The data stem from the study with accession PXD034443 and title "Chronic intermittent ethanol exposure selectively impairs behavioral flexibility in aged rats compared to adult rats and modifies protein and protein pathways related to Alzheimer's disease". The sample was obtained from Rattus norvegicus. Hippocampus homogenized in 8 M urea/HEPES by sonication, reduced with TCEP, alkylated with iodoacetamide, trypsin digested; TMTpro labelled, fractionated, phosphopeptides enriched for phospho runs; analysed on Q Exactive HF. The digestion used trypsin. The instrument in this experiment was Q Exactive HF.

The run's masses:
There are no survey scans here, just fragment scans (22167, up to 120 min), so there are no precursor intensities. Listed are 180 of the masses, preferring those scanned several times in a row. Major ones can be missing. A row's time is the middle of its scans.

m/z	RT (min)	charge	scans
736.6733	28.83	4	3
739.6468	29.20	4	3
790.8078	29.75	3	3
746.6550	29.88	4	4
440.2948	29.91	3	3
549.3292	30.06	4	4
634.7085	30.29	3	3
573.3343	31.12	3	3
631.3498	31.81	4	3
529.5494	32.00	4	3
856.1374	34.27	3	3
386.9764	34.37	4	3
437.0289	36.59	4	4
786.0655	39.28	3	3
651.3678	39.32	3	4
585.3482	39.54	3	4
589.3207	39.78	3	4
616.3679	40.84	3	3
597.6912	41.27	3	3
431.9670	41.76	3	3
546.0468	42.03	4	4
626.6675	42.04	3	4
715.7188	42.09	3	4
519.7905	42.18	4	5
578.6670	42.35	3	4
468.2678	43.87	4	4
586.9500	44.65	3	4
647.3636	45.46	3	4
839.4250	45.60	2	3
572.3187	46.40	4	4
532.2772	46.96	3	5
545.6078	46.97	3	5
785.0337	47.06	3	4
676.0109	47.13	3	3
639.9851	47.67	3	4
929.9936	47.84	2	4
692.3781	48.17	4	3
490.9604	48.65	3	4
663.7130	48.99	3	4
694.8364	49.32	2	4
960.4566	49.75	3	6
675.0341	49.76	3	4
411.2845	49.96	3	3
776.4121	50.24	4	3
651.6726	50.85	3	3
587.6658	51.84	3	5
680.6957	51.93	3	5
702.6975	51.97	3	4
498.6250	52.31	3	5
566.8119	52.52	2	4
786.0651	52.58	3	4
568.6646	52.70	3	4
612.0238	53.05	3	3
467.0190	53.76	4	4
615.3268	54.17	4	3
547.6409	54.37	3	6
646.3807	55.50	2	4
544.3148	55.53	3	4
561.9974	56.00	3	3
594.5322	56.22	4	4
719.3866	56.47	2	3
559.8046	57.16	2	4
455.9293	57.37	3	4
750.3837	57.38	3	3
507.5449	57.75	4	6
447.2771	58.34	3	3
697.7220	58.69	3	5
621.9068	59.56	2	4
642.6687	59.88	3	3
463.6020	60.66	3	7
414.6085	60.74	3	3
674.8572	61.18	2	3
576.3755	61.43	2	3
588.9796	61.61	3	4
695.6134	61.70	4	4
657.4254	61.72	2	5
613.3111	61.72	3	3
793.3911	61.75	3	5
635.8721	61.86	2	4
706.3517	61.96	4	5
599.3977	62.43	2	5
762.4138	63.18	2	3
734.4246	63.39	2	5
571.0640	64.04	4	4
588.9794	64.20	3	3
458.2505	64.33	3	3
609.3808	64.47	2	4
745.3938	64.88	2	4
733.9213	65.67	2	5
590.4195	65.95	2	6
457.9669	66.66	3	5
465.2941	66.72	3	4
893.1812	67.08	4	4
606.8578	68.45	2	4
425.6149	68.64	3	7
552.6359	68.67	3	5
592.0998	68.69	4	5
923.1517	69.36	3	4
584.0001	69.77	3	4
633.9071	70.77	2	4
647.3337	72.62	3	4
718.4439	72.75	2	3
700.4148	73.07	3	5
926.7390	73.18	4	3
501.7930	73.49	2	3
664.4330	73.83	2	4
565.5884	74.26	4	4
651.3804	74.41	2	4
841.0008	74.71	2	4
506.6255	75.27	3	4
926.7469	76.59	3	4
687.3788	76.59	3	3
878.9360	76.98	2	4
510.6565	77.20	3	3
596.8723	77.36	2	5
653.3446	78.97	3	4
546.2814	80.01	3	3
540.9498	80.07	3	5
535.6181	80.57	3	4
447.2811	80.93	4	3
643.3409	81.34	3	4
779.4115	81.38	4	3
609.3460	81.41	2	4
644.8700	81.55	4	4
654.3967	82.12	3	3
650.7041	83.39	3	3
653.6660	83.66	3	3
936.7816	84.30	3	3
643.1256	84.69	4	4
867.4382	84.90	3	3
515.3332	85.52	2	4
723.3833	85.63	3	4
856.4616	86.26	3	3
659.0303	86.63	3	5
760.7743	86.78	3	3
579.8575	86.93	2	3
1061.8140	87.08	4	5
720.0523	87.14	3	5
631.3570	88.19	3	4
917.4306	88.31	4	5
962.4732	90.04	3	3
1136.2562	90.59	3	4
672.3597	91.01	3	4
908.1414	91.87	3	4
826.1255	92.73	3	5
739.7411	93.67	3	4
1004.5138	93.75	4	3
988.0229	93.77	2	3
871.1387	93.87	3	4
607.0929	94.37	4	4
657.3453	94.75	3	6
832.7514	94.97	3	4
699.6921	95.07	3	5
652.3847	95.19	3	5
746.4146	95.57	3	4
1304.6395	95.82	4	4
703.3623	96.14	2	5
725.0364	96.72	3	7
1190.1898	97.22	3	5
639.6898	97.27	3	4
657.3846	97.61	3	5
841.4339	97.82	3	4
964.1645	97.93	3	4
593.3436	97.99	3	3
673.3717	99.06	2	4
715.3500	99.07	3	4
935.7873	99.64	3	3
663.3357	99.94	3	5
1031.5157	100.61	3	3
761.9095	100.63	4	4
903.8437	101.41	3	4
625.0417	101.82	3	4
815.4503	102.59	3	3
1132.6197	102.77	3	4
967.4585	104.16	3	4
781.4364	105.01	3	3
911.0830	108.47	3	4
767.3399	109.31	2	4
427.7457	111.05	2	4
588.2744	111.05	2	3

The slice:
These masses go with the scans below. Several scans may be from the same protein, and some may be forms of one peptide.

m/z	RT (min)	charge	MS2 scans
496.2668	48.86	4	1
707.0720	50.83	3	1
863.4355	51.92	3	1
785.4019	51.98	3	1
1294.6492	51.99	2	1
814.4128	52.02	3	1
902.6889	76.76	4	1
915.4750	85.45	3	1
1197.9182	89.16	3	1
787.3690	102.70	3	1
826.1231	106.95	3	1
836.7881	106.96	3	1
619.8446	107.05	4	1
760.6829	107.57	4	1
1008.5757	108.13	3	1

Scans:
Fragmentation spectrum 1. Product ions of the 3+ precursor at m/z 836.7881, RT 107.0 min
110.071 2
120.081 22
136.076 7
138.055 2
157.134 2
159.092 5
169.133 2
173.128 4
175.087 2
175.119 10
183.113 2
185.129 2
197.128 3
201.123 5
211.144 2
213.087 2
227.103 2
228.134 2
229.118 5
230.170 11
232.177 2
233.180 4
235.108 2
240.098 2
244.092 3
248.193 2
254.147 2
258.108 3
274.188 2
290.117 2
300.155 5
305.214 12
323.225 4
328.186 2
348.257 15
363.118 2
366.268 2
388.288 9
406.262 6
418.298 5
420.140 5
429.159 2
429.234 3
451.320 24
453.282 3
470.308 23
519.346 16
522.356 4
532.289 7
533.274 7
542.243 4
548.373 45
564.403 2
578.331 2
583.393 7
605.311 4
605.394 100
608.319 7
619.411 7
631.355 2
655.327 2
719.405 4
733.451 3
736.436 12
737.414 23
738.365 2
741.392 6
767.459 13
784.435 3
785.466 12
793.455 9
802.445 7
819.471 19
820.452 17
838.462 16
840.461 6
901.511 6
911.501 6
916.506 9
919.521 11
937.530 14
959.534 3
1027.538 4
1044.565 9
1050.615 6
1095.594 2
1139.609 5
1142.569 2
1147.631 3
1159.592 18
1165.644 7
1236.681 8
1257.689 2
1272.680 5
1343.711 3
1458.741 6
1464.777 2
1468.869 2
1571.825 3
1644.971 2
Assigned peaks:
175.119,y1
274.188,y2
470.308,y4
583.393,y5
785.466,y6
916.506,y7
1044.565,y8
1159.592,y9
1272.680,y10
1343.711,y11
1458.741,y12
1571.825,y13
406.262,b1
519.346,b2
737.414,b3
838.462,b4
937.530,b5
1050.615,b6
1165.644,b7
1236.681,b8
1464.777,b10
453.282,y4-NH3
1027.538,y8-NH3
1142.569,y9-NH3
719.405,b3-H2O
820.452,b4-H2O
919.521,b5-H2O
1147.631,b7-H2O
300.155,int. LDA
328.186,int. VLD
429.234,int. TVLD
159.092,immonium W
305.214,intact tag
Possible peptides:
1. (+304.21)-TLW(+31.99)TVLDAIDQMW(+15.99)LPVVR (prob. 0.85)
Protein: Phosphoglycerate mutase 1 (Pgam1, P25113)

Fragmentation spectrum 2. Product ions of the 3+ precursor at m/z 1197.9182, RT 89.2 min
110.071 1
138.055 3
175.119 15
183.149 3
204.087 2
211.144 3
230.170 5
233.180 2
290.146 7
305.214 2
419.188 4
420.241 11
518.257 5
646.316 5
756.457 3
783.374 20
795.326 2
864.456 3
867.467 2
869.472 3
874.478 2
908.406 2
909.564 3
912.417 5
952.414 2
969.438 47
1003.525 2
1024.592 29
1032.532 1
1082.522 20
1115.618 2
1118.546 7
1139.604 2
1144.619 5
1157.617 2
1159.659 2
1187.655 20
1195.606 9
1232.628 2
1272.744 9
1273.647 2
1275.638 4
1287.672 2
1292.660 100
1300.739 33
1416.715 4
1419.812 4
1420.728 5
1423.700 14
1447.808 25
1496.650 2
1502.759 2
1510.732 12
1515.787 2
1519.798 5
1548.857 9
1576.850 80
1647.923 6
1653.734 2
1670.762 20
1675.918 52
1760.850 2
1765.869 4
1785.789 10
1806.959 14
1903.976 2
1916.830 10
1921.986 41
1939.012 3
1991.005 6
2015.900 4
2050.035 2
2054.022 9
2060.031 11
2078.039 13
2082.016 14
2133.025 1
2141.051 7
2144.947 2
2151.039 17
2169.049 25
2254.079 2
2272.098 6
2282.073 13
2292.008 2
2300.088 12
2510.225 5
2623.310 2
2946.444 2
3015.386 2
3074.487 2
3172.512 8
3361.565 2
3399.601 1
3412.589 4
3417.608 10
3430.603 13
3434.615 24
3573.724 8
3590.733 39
Assigned peaks:
175.119,y1
290.146,y2
419.188,y3
518.257,y4
646.316,y5
783.374,y6
912.417,y7
969.438,y8
1082.522,y9
1195.606,y10
1292.660,y11
1423.700,y12
1510.732,y13
1670.762,y14
1785.789,y15
1916.830,y16
2015.900,y17
2144.947,y18
2292.008,y19
3172.512,y24
420.241,b1
909.564,b3
1024.592,b4
1187.655,b5
1300.739,b6
1447.808,b7
1576.850,b8
1675.918,b9
1806.959,b10
1921.986,b11
2082.016,b12
2169.049,b13
2300.088,b14
2510.225,b16
2623.310,b17
2946.444,b20
3074.487,b21
3417.608,b24
952.414,y8-NH3
1275.638,y11-NH3
1653.734,y14-NH3
1903.976,b11-H2O
2151.039,b13-H2O
2282.073,b14-H2O
3399.601,b24-H2O
1159.659,a5
1272.744,a6
1419.812,a7
1548.857,a8
1647.923,a9
2054.022,a12
2141.051,a13
2272.098,a14
183.149,int. PL-CO
211.144,int. PL
110.071,immonium H
305.214,intact tag
Possible peptides:
1. (+304.21)-DGK(+304.21)DYIFEVMDC(+57.02)SMPLIGEHQVEDR (prob. 0.99)
Protein: Synapsin-2 (Syn2, Q63537)

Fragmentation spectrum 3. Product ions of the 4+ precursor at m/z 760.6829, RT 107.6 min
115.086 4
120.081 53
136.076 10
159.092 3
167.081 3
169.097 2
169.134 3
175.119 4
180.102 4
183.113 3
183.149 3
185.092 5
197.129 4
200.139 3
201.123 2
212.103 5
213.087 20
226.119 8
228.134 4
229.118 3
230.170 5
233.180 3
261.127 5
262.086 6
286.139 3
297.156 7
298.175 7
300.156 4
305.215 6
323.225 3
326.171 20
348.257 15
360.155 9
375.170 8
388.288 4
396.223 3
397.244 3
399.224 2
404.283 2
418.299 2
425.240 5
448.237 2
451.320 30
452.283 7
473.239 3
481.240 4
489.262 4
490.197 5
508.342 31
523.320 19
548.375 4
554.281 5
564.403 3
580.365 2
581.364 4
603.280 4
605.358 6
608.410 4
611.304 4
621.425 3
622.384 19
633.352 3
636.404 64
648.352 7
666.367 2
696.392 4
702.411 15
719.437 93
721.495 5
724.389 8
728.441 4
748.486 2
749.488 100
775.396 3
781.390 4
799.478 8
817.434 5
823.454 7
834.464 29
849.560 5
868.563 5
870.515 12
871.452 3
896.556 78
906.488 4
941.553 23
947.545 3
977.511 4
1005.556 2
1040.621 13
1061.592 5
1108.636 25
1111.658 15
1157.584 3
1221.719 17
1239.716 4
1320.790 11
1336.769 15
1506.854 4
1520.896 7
Assigned peaks:
451.320,y1
508.342,y2
622.384,y3
719.437,y4
834.464,y5
947.545,y6
1061.592,y7
452.283,b1
523.320,b2
636.404,b3
749.488,b4
896.556,b5
1108.636,b7
1221.719,b8
1320.790,b9
1506.854,b11
605.358,y3-NH3
702.411,y4-NH3
817.434,y5-NH3
608.410,a3
721.495,a4
868.563,a5
185.092,int. PD-CO
200.139,int. NI-CO
201.123,int. DL-CO
212.103,int. PN
213.087,int. PD
228.134,int. NI
229.118,int. DL
261.127,int. LM(+15.99)
262.086,int. M(+15.99)N
286.139,int. VEG
300.156,int. EGL
326.171,int. PDL
360.155,int. FPD
375.170,int. LM(+15.99)N
399.224,int. LVEG
425.240,int. PDLV
473.239,int. IFPD
490.197,int. M(+15.99)NID
554.281,int. PDLVE
611.304,int. PDLVEG
120.081,immonium F
305.215,intact tag
Possible peptides:
1. (+304.21)-FALIFPDLVEGLVLM(+15.99)NIDPNGK(+304.21) (prob. 0.99)
Protein: Protein NDRG4 (Ndrg4, Q9Z2L9)

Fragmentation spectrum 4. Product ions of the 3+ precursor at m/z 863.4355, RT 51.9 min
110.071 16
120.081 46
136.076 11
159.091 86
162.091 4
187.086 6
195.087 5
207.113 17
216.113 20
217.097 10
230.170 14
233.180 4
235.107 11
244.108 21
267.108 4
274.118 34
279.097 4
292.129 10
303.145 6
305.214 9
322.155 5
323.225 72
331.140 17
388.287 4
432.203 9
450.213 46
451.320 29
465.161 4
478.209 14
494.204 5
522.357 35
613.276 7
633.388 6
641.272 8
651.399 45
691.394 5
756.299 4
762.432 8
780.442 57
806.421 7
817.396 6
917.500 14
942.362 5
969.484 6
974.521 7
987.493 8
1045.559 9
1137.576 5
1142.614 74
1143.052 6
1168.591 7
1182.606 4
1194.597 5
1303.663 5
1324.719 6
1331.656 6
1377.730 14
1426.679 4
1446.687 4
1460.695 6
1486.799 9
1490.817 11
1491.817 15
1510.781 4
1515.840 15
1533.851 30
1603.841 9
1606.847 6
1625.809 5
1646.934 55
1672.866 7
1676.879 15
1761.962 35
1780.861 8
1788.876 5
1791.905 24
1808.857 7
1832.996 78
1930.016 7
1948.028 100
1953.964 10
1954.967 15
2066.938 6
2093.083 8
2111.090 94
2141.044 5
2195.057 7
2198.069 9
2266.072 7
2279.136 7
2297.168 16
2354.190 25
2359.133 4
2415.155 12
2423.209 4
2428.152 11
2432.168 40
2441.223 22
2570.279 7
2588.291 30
Assigned peaks:
451.320,y1
522.357,y2
651.399,y3
780.442,y4
917.500,y5
974.521,y6
1045.559,y7
1142.614,y8
1446.687,b10
1808.857,b14
2066.938,b16
633.388,y3-H2O
762.432,y4-H2O
1324.719,y10-H2O
1510.781,y12-H2O
1625.809,y13-H2O
1788.876,y14-H2O
1780.861,a14
2588.291,parent
331.140,int. SGW
465.161,int. YDAD
494.204,int. SGWY
110.071,immonium H
120.081,immonium F
136.076,immonium Y
159.091,immonium W
305.214,intact tag
Possible peptides:
1. (+304.21)-FSGWYDADLSPAGHEEAK(+304.21) (prob. 0.90)
Protein: Phosphoglycerate mutase 1 (Pgam1, P25113)

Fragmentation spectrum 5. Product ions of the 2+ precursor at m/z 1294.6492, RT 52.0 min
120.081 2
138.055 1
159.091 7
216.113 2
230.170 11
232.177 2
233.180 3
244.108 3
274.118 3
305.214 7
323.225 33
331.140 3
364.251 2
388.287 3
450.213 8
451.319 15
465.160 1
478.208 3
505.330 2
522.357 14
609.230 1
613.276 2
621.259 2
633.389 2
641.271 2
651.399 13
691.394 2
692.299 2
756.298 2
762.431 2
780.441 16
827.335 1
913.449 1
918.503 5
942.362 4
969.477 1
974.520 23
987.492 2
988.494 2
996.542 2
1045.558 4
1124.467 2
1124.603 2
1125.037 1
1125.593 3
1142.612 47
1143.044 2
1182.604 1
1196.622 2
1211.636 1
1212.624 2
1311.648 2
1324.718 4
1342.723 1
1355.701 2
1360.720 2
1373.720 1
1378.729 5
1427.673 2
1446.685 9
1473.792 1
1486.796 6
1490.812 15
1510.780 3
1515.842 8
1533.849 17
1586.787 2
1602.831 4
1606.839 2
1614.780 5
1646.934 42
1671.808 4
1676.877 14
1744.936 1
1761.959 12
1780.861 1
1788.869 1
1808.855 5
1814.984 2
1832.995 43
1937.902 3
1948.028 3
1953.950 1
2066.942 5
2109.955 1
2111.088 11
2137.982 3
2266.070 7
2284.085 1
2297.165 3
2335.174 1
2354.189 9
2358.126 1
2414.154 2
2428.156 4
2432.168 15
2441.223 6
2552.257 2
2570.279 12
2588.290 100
Same neutral mass as scan 4, at another charge and at about the same time. The peaks in common include scan 4's b16, y1, y2, y3, y4, y6, y7 and y8.
Assigned peaks:
451.319,y1
522.357,y2
651.399,y3
780.441,y4
974.520,y6
1045.558,y7
1142.612,y8
1342.723,y10
1446.685,b10
1614.780,b12
1671.808,b13
1808.855,b14
1937.902,b15
2066.942,b16
2137.982,b17
505.330,y2-NH3
633.389,y3-H2O
762.431,y4-H2O
1124.603,y8-H2O
1125.593,y8-NH3
1211.636,y9-H2O
1212.624,y9-NH3
1324.718,y10-H2O
1510.780,y12-H2O
1788.869,y14-H2O
1586.787,a12
1780.861,a14
2588.290,parent
331.140,int. SGW
465.160,int. YDAD
621.259,int. PAGHEE
120.081,immonium F
159.091,immonium W
305.214,intact tag
Possible peptides:
1. (+304.21)-FSGWYDADLSPAGHEEAK(+304.21) (prob. 0.99)
Protein: Phosphoglycerate mutase 1 (Pgam1, P25113)

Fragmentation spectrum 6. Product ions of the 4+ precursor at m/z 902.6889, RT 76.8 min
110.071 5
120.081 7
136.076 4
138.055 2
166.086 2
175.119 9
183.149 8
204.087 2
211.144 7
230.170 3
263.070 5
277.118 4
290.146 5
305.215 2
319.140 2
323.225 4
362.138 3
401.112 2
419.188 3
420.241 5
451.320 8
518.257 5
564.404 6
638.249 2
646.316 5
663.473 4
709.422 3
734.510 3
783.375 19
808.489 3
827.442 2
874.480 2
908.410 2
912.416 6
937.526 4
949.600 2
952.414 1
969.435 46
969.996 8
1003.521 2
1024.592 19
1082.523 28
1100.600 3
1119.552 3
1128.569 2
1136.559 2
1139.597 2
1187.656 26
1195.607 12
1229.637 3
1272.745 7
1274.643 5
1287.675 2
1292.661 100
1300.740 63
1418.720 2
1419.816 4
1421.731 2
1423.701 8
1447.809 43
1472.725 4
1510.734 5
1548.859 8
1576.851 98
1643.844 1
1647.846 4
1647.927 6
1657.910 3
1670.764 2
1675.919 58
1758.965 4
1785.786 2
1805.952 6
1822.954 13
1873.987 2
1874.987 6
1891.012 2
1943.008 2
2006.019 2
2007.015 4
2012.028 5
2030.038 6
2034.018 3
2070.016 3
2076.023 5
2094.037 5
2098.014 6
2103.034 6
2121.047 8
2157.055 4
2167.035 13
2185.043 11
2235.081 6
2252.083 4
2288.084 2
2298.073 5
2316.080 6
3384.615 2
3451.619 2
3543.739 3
Relative to scan 2, the neutral mass is about 15.99 Da heavier. The peaks in common include scan 2's y8, y9, y10, y11, y12, y13, y14 and y15. Moved by the same mass: that scan's b10 to 1822.954, b12 to 2098.014, b13 to 2185.043, b14 to 2316.080.
Assigned peaks:
175.119,y1
290.146,y2
419.188,y3
518.257,y4
646.316,y5
783.375,y6
912.416,y7
969.435,y8
1082.523,y9
1195.607,y10
1292.661,y11
1423.701,y12
1510.734,y13
1670.764,y14
1785.786,y15
420.241,b1
1024.592,b4
1187.656,b5
1300.740,b6
1447.809,b7
1576.851,b8
1675.919,b9
1822.954,b10
2098.014,b12
2185.043,b13
2316.080,b14
952.414,y8-NH3
1274.643,y11-H2O
1657.910,b9-H2O
1758.965,b10-CH4SO
1873.987,b11-CH4SO
2034.018,b12-CH4SO
2121.047,b13-CH4SO
2167.035,b13-H2O
2252.083,b14-CH4SO
2298.073,b14-H2O
1472.725,b20-H2O++
1272.745,a6
1419.816,a7
1548.859,a8
1647.927,a9
2070.016,a12
2157.055,a13
2288.084,a14
183.149,int. PL-CO
211.144,int. PL
263.070,int. M(+15.99)D
277.118,int. FE
362.138,int. VM(+15.99)D
110.071,immonium H
120.081,immonium F
136.076,immonium Y
305.215,intact tag
Possible peptides:
1. (+304.21)-DGK(+304.21)DYIFEVM(+15.99)DC(+57.02)SMPLIGEHQVEDR (prob. 0.99)
Protein: Synapsin-2 (Syn2, Q63537)
Probable co-eluting peptide: (+304.21)-GLAYVEYENESQASQAVLK(+304.21), 3+, precursor 903.15. Ions: y1 451.320, y2 564.404, y3 663.473, b4 709.422, y4 734.510, b5 808.489, b6 937.526, y6 949.600, b7 1100.600, b8 1229.637

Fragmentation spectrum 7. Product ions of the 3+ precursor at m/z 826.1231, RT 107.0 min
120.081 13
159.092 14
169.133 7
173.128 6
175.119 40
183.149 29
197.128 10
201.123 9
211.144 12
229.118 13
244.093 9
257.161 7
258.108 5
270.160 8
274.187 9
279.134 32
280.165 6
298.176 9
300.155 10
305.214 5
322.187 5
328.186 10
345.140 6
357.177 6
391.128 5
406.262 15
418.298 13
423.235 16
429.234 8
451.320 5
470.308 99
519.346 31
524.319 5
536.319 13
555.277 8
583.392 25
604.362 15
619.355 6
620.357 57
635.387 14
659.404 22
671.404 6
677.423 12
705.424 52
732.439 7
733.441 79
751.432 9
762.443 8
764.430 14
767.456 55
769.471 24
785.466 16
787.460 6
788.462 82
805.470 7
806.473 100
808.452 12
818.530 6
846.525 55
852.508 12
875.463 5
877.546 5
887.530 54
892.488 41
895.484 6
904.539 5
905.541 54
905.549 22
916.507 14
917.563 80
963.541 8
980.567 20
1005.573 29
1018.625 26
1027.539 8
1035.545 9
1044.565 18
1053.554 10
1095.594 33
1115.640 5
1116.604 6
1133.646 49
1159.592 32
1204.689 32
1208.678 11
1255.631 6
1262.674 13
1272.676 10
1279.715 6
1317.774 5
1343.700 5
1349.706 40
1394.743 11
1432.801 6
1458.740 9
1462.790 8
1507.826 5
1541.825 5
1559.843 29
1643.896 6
Against scan 1, this peptide measures about 31.99 Da lighter. Shared peaks include scan 1's y2, y4, y5, y7, y8, y9, y10 and y12. Moved by the same mass: scan 1's b3 to 705.424, b4 to 806.473, b5 to 905.541, b6 to 1018.625, b7 to 1133.646.
Assigned peaks:
175.119,y1
274.187,y2
470.308,y4
583.392,y5
769.471,y6
916.507,y7
1044.565,y8
1159.592,y9
1272.676,y10
1458.740,y12
406.262,b1
519.346,b2
705.424,b3
806.473,b4
905.541,b5
1018.625,b6
1133.646,b7
1204.689,b8
1317.774,b9
1432.801,b10
257.161,y2-NH3
852.508,y7-CH4SO
980.567,y8-CH4SO
1027.539,y8-NH3
1095.594,y9-CH4SO
1208.678,y10-CH4SO
1279.715,y11-CH4SO
1394.743,y12-CH4SO
1507.826,y13-CH4SO
788.462,b4-H2O
887.530,b5-H2O
1115.640,b7-H2O
1643.896,b12-CH4SO
877.546,a5
169.133,int. PV-CO
173.128,int. TV-CO
183.149,int. LP-CO
197.128,int. PV
201.123,int. TV
211.144,int. LP
229.118,int. LD
244.093,int. DQ
300.155,int. LDA
328.186,int. VLD
357.177,int. IDQ
391.128,int. DQM(+15.99)
429.234,int. TVLD
159.092,immonium W
305.214,intact tag
Possible peptides:
1. (+304.21)-TLWTVLDAIDQM(+15.99)WLPVVR (prob. 0.99)
Protein: Phosphoglycerate mutase 1 (Pgam1, P25113)

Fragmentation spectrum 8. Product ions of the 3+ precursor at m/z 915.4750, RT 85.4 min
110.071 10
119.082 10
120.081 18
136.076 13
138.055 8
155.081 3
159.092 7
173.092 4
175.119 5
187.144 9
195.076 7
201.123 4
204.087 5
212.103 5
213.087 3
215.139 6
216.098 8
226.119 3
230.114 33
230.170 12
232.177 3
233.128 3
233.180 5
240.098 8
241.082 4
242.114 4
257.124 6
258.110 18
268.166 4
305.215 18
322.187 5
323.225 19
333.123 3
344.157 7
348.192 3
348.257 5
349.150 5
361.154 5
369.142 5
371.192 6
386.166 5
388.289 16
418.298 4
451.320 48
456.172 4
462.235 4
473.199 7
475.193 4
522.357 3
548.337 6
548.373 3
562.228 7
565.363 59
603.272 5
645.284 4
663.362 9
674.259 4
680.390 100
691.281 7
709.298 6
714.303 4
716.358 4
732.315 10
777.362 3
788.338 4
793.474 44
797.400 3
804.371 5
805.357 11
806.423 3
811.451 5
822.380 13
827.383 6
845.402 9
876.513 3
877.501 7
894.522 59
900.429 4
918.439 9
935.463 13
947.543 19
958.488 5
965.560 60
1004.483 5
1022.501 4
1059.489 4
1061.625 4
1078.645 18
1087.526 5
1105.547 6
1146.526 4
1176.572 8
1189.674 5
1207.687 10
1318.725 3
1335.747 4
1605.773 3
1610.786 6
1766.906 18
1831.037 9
Assigned peaks:
451.320,y1
565.363,y2
680.390,y3
793.474,y4
894.522,y5
965.560,y6
1078.645,y7
1207.687,y8
1335.747,y9
230.114,b2
361.154,b3
475.193,b4
562.228,b5
709.298,b6
822.380,b7
935.463,b8
1022.501,b9
548.337,y2-NH3
663.362,y3-NH3
876.513,y5-H2O
877.501,y5-NH3
947.543,y6-H2O
1061.625,y7-NH3
1189.674,y8-H2O
1318.725,y9-NH3
212.103,b2-H2O
213.087,b2-NH3
691.281,b6-H2O
804.371,b7-H2O
805.357,b7-NH3
918.439,b8-NH3
1004.483,b9-H2O
1176.572,b11-H2O
155.081,int. TA-H2O
173.092,int. TA
187.144,int. TL-CO
201.123,int. LS
215.139,int. TL
216.098,int. SQ
240.098,int. QE-H2O
257.124,int. QQ
258.110,int. QE
333.123,int. MNS
344.157,int. SQQ
348.192,int. SFL
349.150,int. NSF
371.192,int. QEI
386.166,int. QQE
462.235,int. NSFL
473.199,int. SQQE
120.081,immonium F
305.215,intact tag
Possible peptides:
1. TQMNSFLLSTASQQEIATLDNK(+304.21) (prob. 0.99)
Protein: SWI/SNF related, matrix associated, actin dependent regulator of chromatin, subfamily d, member 1 (Smarcd1, D3ZBS9)

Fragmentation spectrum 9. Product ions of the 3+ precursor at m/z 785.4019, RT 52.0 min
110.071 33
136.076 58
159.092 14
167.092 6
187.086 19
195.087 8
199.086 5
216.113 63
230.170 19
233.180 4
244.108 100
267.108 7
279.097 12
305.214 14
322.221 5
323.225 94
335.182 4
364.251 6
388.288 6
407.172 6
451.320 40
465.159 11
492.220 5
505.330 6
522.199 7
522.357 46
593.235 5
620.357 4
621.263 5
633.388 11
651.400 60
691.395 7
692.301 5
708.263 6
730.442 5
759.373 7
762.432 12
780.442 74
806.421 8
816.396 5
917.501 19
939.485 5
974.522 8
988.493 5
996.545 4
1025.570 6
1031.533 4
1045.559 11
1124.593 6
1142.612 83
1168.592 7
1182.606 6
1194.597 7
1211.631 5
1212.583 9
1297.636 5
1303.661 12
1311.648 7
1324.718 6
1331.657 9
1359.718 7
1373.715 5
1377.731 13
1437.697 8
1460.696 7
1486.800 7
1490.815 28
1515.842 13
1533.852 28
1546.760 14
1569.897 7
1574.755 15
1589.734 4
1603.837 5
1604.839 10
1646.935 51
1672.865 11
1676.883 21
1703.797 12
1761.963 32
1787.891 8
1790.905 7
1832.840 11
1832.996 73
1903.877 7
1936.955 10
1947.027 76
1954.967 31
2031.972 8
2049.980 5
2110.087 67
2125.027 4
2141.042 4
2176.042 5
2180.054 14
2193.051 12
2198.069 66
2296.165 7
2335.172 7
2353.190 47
Relative to scan 5, the neutral mass is about 234.10 Da lighter. Shared peaks include that scan's y1, y2, y3, y4, y6, y7 and y8. Shifted by that mass: that scan's b10 to 1212.583 (b8 here), b13 to 1437.697 (b11 here), b14 to 1574.755 (b12 here), b15 to 1703.797 (b13 here), b16 to 1832.840 (b14 here).
Assigned peaks:
451.320,y1
522.357,y2
651.400,y3
780.442,y4
917.501,y5
974.522,y6
1045.559,y7
1142.612,y8
1212.583,b8
1437.697,b11
1574.755,b12
1703.797,b13
1832.840,b14
1903.877,b15
505.330,y2-NH3
633.388,y3-H2O
762.432,y4-H2O
1124.593,y8-H2O
1211.631,y9-H2O
1324.718,y10-H2O
1546.760,a12
465.159,int. YDAD
492.220,int. PAGHE
621.263,int. PAGHEE
110.071,immonium H
136.076,immonium Y
159.092,immonium W
305.214,intact tag
Possible peptides:
1. (+304.21)-GWYDADLSPAGHEEAK(+304.21) (prob. 0.99)
Protein: Phosphoglycerate mutase 1 (Pgam1, P25113)

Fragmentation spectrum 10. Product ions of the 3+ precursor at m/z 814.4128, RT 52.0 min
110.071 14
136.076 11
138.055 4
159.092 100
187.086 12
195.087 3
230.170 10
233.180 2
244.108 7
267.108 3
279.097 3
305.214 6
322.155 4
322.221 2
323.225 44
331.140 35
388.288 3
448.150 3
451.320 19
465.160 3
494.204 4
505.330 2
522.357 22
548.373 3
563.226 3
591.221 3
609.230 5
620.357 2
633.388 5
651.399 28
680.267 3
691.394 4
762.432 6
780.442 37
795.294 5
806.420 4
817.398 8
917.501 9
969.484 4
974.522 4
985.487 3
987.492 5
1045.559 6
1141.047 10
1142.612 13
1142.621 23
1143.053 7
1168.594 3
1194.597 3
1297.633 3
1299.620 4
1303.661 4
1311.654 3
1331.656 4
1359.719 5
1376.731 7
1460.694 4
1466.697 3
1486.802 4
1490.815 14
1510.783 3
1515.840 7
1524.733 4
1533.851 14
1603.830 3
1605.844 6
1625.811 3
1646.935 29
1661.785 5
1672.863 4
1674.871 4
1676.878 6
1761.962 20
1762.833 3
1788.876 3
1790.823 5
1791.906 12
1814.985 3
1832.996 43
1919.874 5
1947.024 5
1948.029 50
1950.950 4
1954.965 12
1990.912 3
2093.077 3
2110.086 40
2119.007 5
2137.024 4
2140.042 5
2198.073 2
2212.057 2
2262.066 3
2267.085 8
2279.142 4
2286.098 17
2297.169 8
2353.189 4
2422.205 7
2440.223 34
Against scan 9, the neutral mass is about 87.03 Da heavier. The peaks in common include scan 9's y1, y2, y3, y4, y5, y6, y7 and y8. Shifted by that mass: scan 9's b8 to 1299.620 (b9 here), b11 to 1524.733 (b12 here), b12 to 1661.785 (b13 here), b13 to 1790.823 (b14 here), b14 to 1919.874 (b15 here).
Assigned peaks:
451.320,y1
522.357,y2
651.399,y3
780.442,y4
917.501,y5
974.522,y6
1045.559,y7
1142.612,y8
1299.620,b9
1524.733,b12
1661.785,b13
1790.823,b14
1919.874,b15
1990.912,b16
505.330,y2-NH3
633.388,y3-H2O
762.432,y4-H2O
1510.783,y12-H2O
1625.811,y13-H2O
1788.876,y14-H2O
1762.833,a14
465.160,int. YDAD
110.071,immonium H
136.076,immonium Y
159.092,immonium W
305.214,intact tag
Possible peptides:
1. (+304.21)-SGWYDADLSPAGHEEAK(+304.21) (prob. 0.99)
Protein: Phosphoglycerate mutase 1 (Pgam1, P25113)

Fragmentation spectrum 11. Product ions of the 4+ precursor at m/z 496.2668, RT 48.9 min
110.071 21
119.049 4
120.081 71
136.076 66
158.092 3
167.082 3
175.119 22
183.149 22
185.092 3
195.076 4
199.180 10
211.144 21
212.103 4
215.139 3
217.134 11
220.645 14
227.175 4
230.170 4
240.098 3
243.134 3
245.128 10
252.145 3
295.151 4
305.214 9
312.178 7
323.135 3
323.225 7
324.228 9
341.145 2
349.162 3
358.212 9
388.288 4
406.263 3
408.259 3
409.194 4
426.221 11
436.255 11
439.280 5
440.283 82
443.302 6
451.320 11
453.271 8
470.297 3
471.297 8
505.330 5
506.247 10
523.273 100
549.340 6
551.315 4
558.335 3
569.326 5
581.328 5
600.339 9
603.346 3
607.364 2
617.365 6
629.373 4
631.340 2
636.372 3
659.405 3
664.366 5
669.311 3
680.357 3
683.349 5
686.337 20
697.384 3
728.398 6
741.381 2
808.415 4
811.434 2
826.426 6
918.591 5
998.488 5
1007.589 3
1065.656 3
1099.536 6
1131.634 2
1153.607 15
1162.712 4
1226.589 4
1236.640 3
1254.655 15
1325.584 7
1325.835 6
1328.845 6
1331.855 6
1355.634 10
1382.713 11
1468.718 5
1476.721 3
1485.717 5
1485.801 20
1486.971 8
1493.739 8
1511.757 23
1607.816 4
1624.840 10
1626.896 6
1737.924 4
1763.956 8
Assigned peaks:
175.119,y1
312.178,y2
426.221,y3
523.273,y4
686.337,y5
549.340,b2
158.092,y1-NH3
295.151,y2-NH3
409.194,y3-NH3
506.247,y4-NH3
669.311,y5-NH3
324.228,int. PLI
349.162,int. PNH
453.271,int. PLIE
581.328,int. PLIEQ
110.071,immonium H
120.081,immonium F
136.076,immonium Y
305.214,intact tag
Possible peptides:
1. (+304.21)-FPLIEQTYYPNHR (prob. 0.99)
Protein: Synapsin-2 (Syn2, Q63537)

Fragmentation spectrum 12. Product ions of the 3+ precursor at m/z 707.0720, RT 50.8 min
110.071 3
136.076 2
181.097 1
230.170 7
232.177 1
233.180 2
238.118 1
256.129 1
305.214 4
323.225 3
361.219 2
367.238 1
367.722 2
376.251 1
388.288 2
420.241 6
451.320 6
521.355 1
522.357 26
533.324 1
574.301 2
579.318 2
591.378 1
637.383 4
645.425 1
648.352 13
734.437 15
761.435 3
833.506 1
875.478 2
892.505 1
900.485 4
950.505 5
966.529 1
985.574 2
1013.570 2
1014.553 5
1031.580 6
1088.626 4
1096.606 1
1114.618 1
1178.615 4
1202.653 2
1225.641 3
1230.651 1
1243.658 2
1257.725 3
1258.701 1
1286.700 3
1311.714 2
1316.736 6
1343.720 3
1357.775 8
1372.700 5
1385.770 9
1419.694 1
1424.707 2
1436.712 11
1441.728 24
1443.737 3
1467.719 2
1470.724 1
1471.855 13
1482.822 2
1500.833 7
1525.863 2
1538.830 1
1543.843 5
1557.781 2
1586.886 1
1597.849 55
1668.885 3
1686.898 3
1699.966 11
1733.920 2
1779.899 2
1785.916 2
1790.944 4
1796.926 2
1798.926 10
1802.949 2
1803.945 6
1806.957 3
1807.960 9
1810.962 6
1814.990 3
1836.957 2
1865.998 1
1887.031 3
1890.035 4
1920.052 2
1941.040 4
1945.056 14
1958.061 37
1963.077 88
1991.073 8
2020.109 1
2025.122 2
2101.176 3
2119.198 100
Assigned peaks:
451.320,y1
522.357,y2
637.383,y3
734.437,y4
367.722,y4++
833.506,y5
1088.626,y8
1471.855,y11
1586.886,y12
1699.966,y13
420.241,b1
533.324,b2
648.352,b3
761.435,b4
875.478,b5
1031.580,b6
1286.700,b9
1385.770,b10
1482.822,b11
1597.849,b12
1668.885,b13
1013.570,b6-H2O
1014.553,b6-NH3
1258.701,a9
1357.775,a10
2119.198,parent
238.118,int. PGT-H2O
256.129,int. PGT
305.214,intact tag
Possible peptides:
1. (+304.21)-DLDINRPGTVPN(+0.98)AK(+304.21) (prob. 0.99)
Protein: Protein NDRG4 (Ndrg4, Q9Z2L9)

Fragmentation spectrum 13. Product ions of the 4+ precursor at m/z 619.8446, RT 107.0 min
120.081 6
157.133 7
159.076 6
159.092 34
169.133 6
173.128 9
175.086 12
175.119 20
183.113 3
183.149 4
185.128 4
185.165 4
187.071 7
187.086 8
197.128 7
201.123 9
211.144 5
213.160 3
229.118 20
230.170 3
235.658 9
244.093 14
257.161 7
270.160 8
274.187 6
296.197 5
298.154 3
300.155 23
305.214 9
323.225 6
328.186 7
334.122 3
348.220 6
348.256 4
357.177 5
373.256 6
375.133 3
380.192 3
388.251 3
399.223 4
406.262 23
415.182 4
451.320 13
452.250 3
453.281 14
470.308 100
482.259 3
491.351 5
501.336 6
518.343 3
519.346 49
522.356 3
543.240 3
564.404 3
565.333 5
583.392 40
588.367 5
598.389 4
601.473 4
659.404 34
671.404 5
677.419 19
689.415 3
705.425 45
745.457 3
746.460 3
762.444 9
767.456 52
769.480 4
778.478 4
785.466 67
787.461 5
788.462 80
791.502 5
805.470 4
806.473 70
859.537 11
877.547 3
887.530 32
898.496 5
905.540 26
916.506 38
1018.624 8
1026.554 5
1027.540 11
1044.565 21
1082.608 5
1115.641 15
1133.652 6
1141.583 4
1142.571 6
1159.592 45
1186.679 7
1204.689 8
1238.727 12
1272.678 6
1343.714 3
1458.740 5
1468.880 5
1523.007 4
Same neutral mass as scan 7, at another charge and at about the same time. Recurring here: that scan's y2, y4, y5, y7, y8, y9, y10 and y12.
Assigned peaks:
175.119,y1
274.187,y2
373.256,y3
470.308,y4
235.658,y4++
583.392,y5
916.506,y7
1044.565,y8
1159.592,y9
1272.678,y10
1343.714,y11
1458.740,y12
406.262,b1
519.346,b2
705.425,b3
806.473,b4
905.540,b5
1018.624,b6
1133.652,b7
1204.689,b8
257.161,y2-NH3
453.281,y4-NH3
1027.540,y8-NH3
1141.583,y9-H2O
1142.571,y9-NH3
501.336,b2-H2O
788.462,b4-H2O
887.530,b5-H2O
1115.641,b7-H2O
1186.679,b8-H2O
491.351,a2
778.478,a4
877.547,a5
157.133,int. AI-CO
159.076,int. DA-CO
169.133,int. PV-CO
173.128,int. TV-CO
183.113,int. TV-H2O
183.149,int. LP-CO
185.128,int. AI
185.165,int. VL-CO
187.071,int. DA
197.128,int. PV
201.123,int. TV
211.144,int. LP
213.160,int. VL
229.118,int. LD
244.093,int. DQ
296.197,int. PVV
300.155,int. LDA
328.186,int. VLD
334.122,int. M(+15.99)W
357.177,int. IDQ
399.223,int. VLDA
415.182,int. DAID
159.092,immonium W
305.214,intact tag
Possible peptides:
1. (+304.21)-TLWTVLDAIDQM(+15.99)WLPVVR (prob. 0.80)
2. (+304.21)-TLWTVLDAIDQMW(+15.99)LPVVR (prob. 0.20)
Localization is not certain.
Protein: Phosphoglycerate mutase 1 (Pgam1, P25113)

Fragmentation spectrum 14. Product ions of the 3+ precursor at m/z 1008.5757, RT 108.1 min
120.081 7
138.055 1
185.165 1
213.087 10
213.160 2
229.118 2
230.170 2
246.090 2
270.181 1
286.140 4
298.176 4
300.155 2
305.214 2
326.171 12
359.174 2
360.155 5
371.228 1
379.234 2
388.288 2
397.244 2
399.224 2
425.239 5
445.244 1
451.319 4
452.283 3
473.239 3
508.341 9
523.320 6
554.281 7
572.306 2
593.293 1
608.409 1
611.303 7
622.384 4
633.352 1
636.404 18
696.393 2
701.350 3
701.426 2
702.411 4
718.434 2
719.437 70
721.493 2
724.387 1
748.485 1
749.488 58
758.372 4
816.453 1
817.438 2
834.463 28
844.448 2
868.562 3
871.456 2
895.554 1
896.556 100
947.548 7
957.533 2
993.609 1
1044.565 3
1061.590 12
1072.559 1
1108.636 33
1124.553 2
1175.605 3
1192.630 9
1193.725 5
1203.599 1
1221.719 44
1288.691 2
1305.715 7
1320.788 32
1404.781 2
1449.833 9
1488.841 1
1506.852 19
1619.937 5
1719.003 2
Compared with scan 3, this peptide measures about 16.00 Da lighter. Shared peaks include that scan's b11, y1, y2, y3, y4, y5, y6 and y7.
Assigned peaks:
451.319,y1
508.341,y2
622.384,y3
719.437,y4
834.463,y5
947.548,y6
1061.590,y7
1192.630,y8
1305.715,y9
1404.781,y10
452.283,b1
523.320,b2
636.404,b3
749.488,b4
896.556,b5
993.609,b6
1108.636,b7
1221.719,b8
1320.788,b9
1449.833,b10
1506.852,b11
1619.937,b12
1719.003,b13
701.426,y4-H2O
702.411,y4-NH3
816.453,y5-H2O
817.438,y5-NH3
1044.565,y7-NH3
1175.605,y8-NH3
1288.691,y9-NH3
1488.841,b11-H2O
608.409,a3
721.493,a4
868.562,a5
1193.725,a8
185.165,int. LV-CO
213.087,int. PD
213.160,int. LV
229.118,int. DL
246.090,int. MN
270.181,int. GLV
286.140,int. VEG
300.155,int. EGL
326.171,int. PDL
359.174,int. LMN
360.155,int. FPD
399.224,int. LVEG
425.239,int. PDLV
473.239,int. IFPD
554.281,int. PDLVE
611.303,int. PDLVEG
120.081,immonium F
305.214,intact tag
Possible peptides:
1. (+304.21)-FALIFPDLVEGLVLMNIDPNGK(+304.21) (prob. 0.99)
Protein: Protein NDRG4 (Ndrg4, Q9Z2L9)

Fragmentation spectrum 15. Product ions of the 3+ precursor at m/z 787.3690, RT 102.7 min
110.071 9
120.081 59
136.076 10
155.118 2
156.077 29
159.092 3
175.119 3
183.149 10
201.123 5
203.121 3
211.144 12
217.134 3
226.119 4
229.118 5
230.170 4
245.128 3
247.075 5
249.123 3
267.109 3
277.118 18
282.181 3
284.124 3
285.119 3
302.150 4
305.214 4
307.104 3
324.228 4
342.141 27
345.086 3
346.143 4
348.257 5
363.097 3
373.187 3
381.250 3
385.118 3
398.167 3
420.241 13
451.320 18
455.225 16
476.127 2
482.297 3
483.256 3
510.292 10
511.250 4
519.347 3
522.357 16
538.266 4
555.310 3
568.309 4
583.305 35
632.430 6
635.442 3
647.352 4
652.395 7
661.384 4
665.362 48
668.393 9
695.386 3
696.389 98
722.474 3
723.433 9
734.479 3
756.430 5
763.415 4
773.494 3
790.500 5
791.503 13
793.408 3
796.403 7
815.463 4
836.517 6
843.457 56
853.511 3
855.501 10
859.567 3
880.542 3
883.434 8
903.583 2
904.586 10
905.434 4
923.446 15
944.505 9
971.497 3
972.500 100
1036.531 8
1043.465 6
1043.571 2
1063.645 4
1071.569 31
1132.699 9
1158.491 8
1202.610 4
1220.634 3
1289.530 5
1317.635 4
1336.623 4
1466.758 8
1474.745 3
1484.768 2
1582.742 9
Assigned peaks:
156.077,y1
285.119,y2
342.141,y3
455.225,y4
568.309,y5
665.362,y6
796.403,y7
883.434,y8
1043.465,y9
1158.491,y10
1289.530,y11
420.241,b1
583.305,b2
696.389,b3
843.457,b4
972.500,b5
1071.569,b6
1202.610,b7
1317.635,b8
267.109,y2-H2O
647.352,y6-H2O
555.310,a2
668.393,a3
815.463,a4
944.505,a5
1043.571,a6
183.149,int. PL-CO
201.123,int. EV-CO
211.144,int. PL
229.118,int. EV
247.075,int. MD
249.123,int. FE-CO
277.118,int. FE
324.228,int. PLI
345.086,int. DC(+57.02)S-H2O
346.143,int. VMD
363.097,int. DC(+57.02)S
381.250,int. PLIG
510.292,int. PLIGE
110.071,immonium H
120.081,immonium F
136.076,immonium Y
305.214,intact tag
Possible peptides:
1. (+304.21)-DYIFEVMDC(+57.02)SMPLIGEH (prob. 0.99)
Protein: Synapsin-2 (Syn2, Q63537)

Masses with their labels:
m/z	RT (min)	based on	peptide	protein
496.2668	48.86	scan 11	(+304.21)-FPLIEQTYYPNHR	Syn2
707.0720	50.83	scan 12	(+304.21)-DLDINRPGTVPN(+0.98)AK(+304.21)	Ndrg4
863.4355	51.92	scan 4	(+304.21)-FSGWYDADLSPAGHEEAK(+304.21)	Pgam1
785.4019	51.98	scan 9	(+304.21)-GWYDADLSPAGHEEAK(+304.21)	Pgam1
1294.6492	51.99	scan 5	(+304.21)-FSGWYDADLSPAGHEEAK(+304.21)	Pgam1
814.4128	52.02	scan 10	(+304.21)-SGWYDADLSPAGHEEAK(+304.21)	Pgam1
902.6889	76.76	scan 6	(+304.21)-DGK(+304.21)DYIFEVM(+15.99)DC(+57.02)SMPLIGEHQVEDR	Syn2
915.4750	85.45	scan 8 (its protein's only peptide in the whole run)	TQMNSFLLSTASQQEIATLDNK(+304.21)	Smarcd1 (rests on one peptide)
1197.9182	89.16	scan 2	(+304.21)-DGK(+304.21)DYIFEVMDC(+57.02)SMPLIGEHQVEDR	Syn2
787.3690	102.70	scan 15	(+304.21)-DYIFEVMDC(+57.02)SMPLIGEH	Syn2
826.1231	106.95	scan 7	(+304.21)-TLWTVLDAIDQM(+15.99)WLPVVR	Pgam1
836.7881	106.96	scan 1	(+304.21)-TLW(+31.99)TVLDAIDQMW(+15.99)LPVVR	Pgam1
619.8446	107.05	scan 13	(+304.21)-TLWTVLDAIDQM(+15.99)WLPVVR (site uncertain)	Pgam1
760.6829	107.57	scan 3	(+304.21)-FALIFPDLVEGLVLM(+15.99)NIDPNGK(+304.21)	Ndrg4
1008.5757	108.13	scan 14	(+304.21)-FALIFPDLVEGLVLMNIDPNGK(+304.21)	Ndrg4

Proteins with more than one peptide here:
- Scans 1, 4, 5, 7, 9, 10 and 13: 4 peptides of Phosphoglycerate mutase 1 (Pgam1, P25113). These scans cover residues 22-39 and 66-83 of its 254 residues.
- Scans 2, 6, 11 and 15: 3 peptides of Synapsin-2 (Syn2, Q63537). These scans cover residues 245-257 and 380-404 of its 586 residues.
- Scans 3, 12 and 14: 2 peptides of Protein NDRG4 (Ndrg4, Q9Z2L9). These scans cover residues 123-144 and 210-223 of its 352 residues.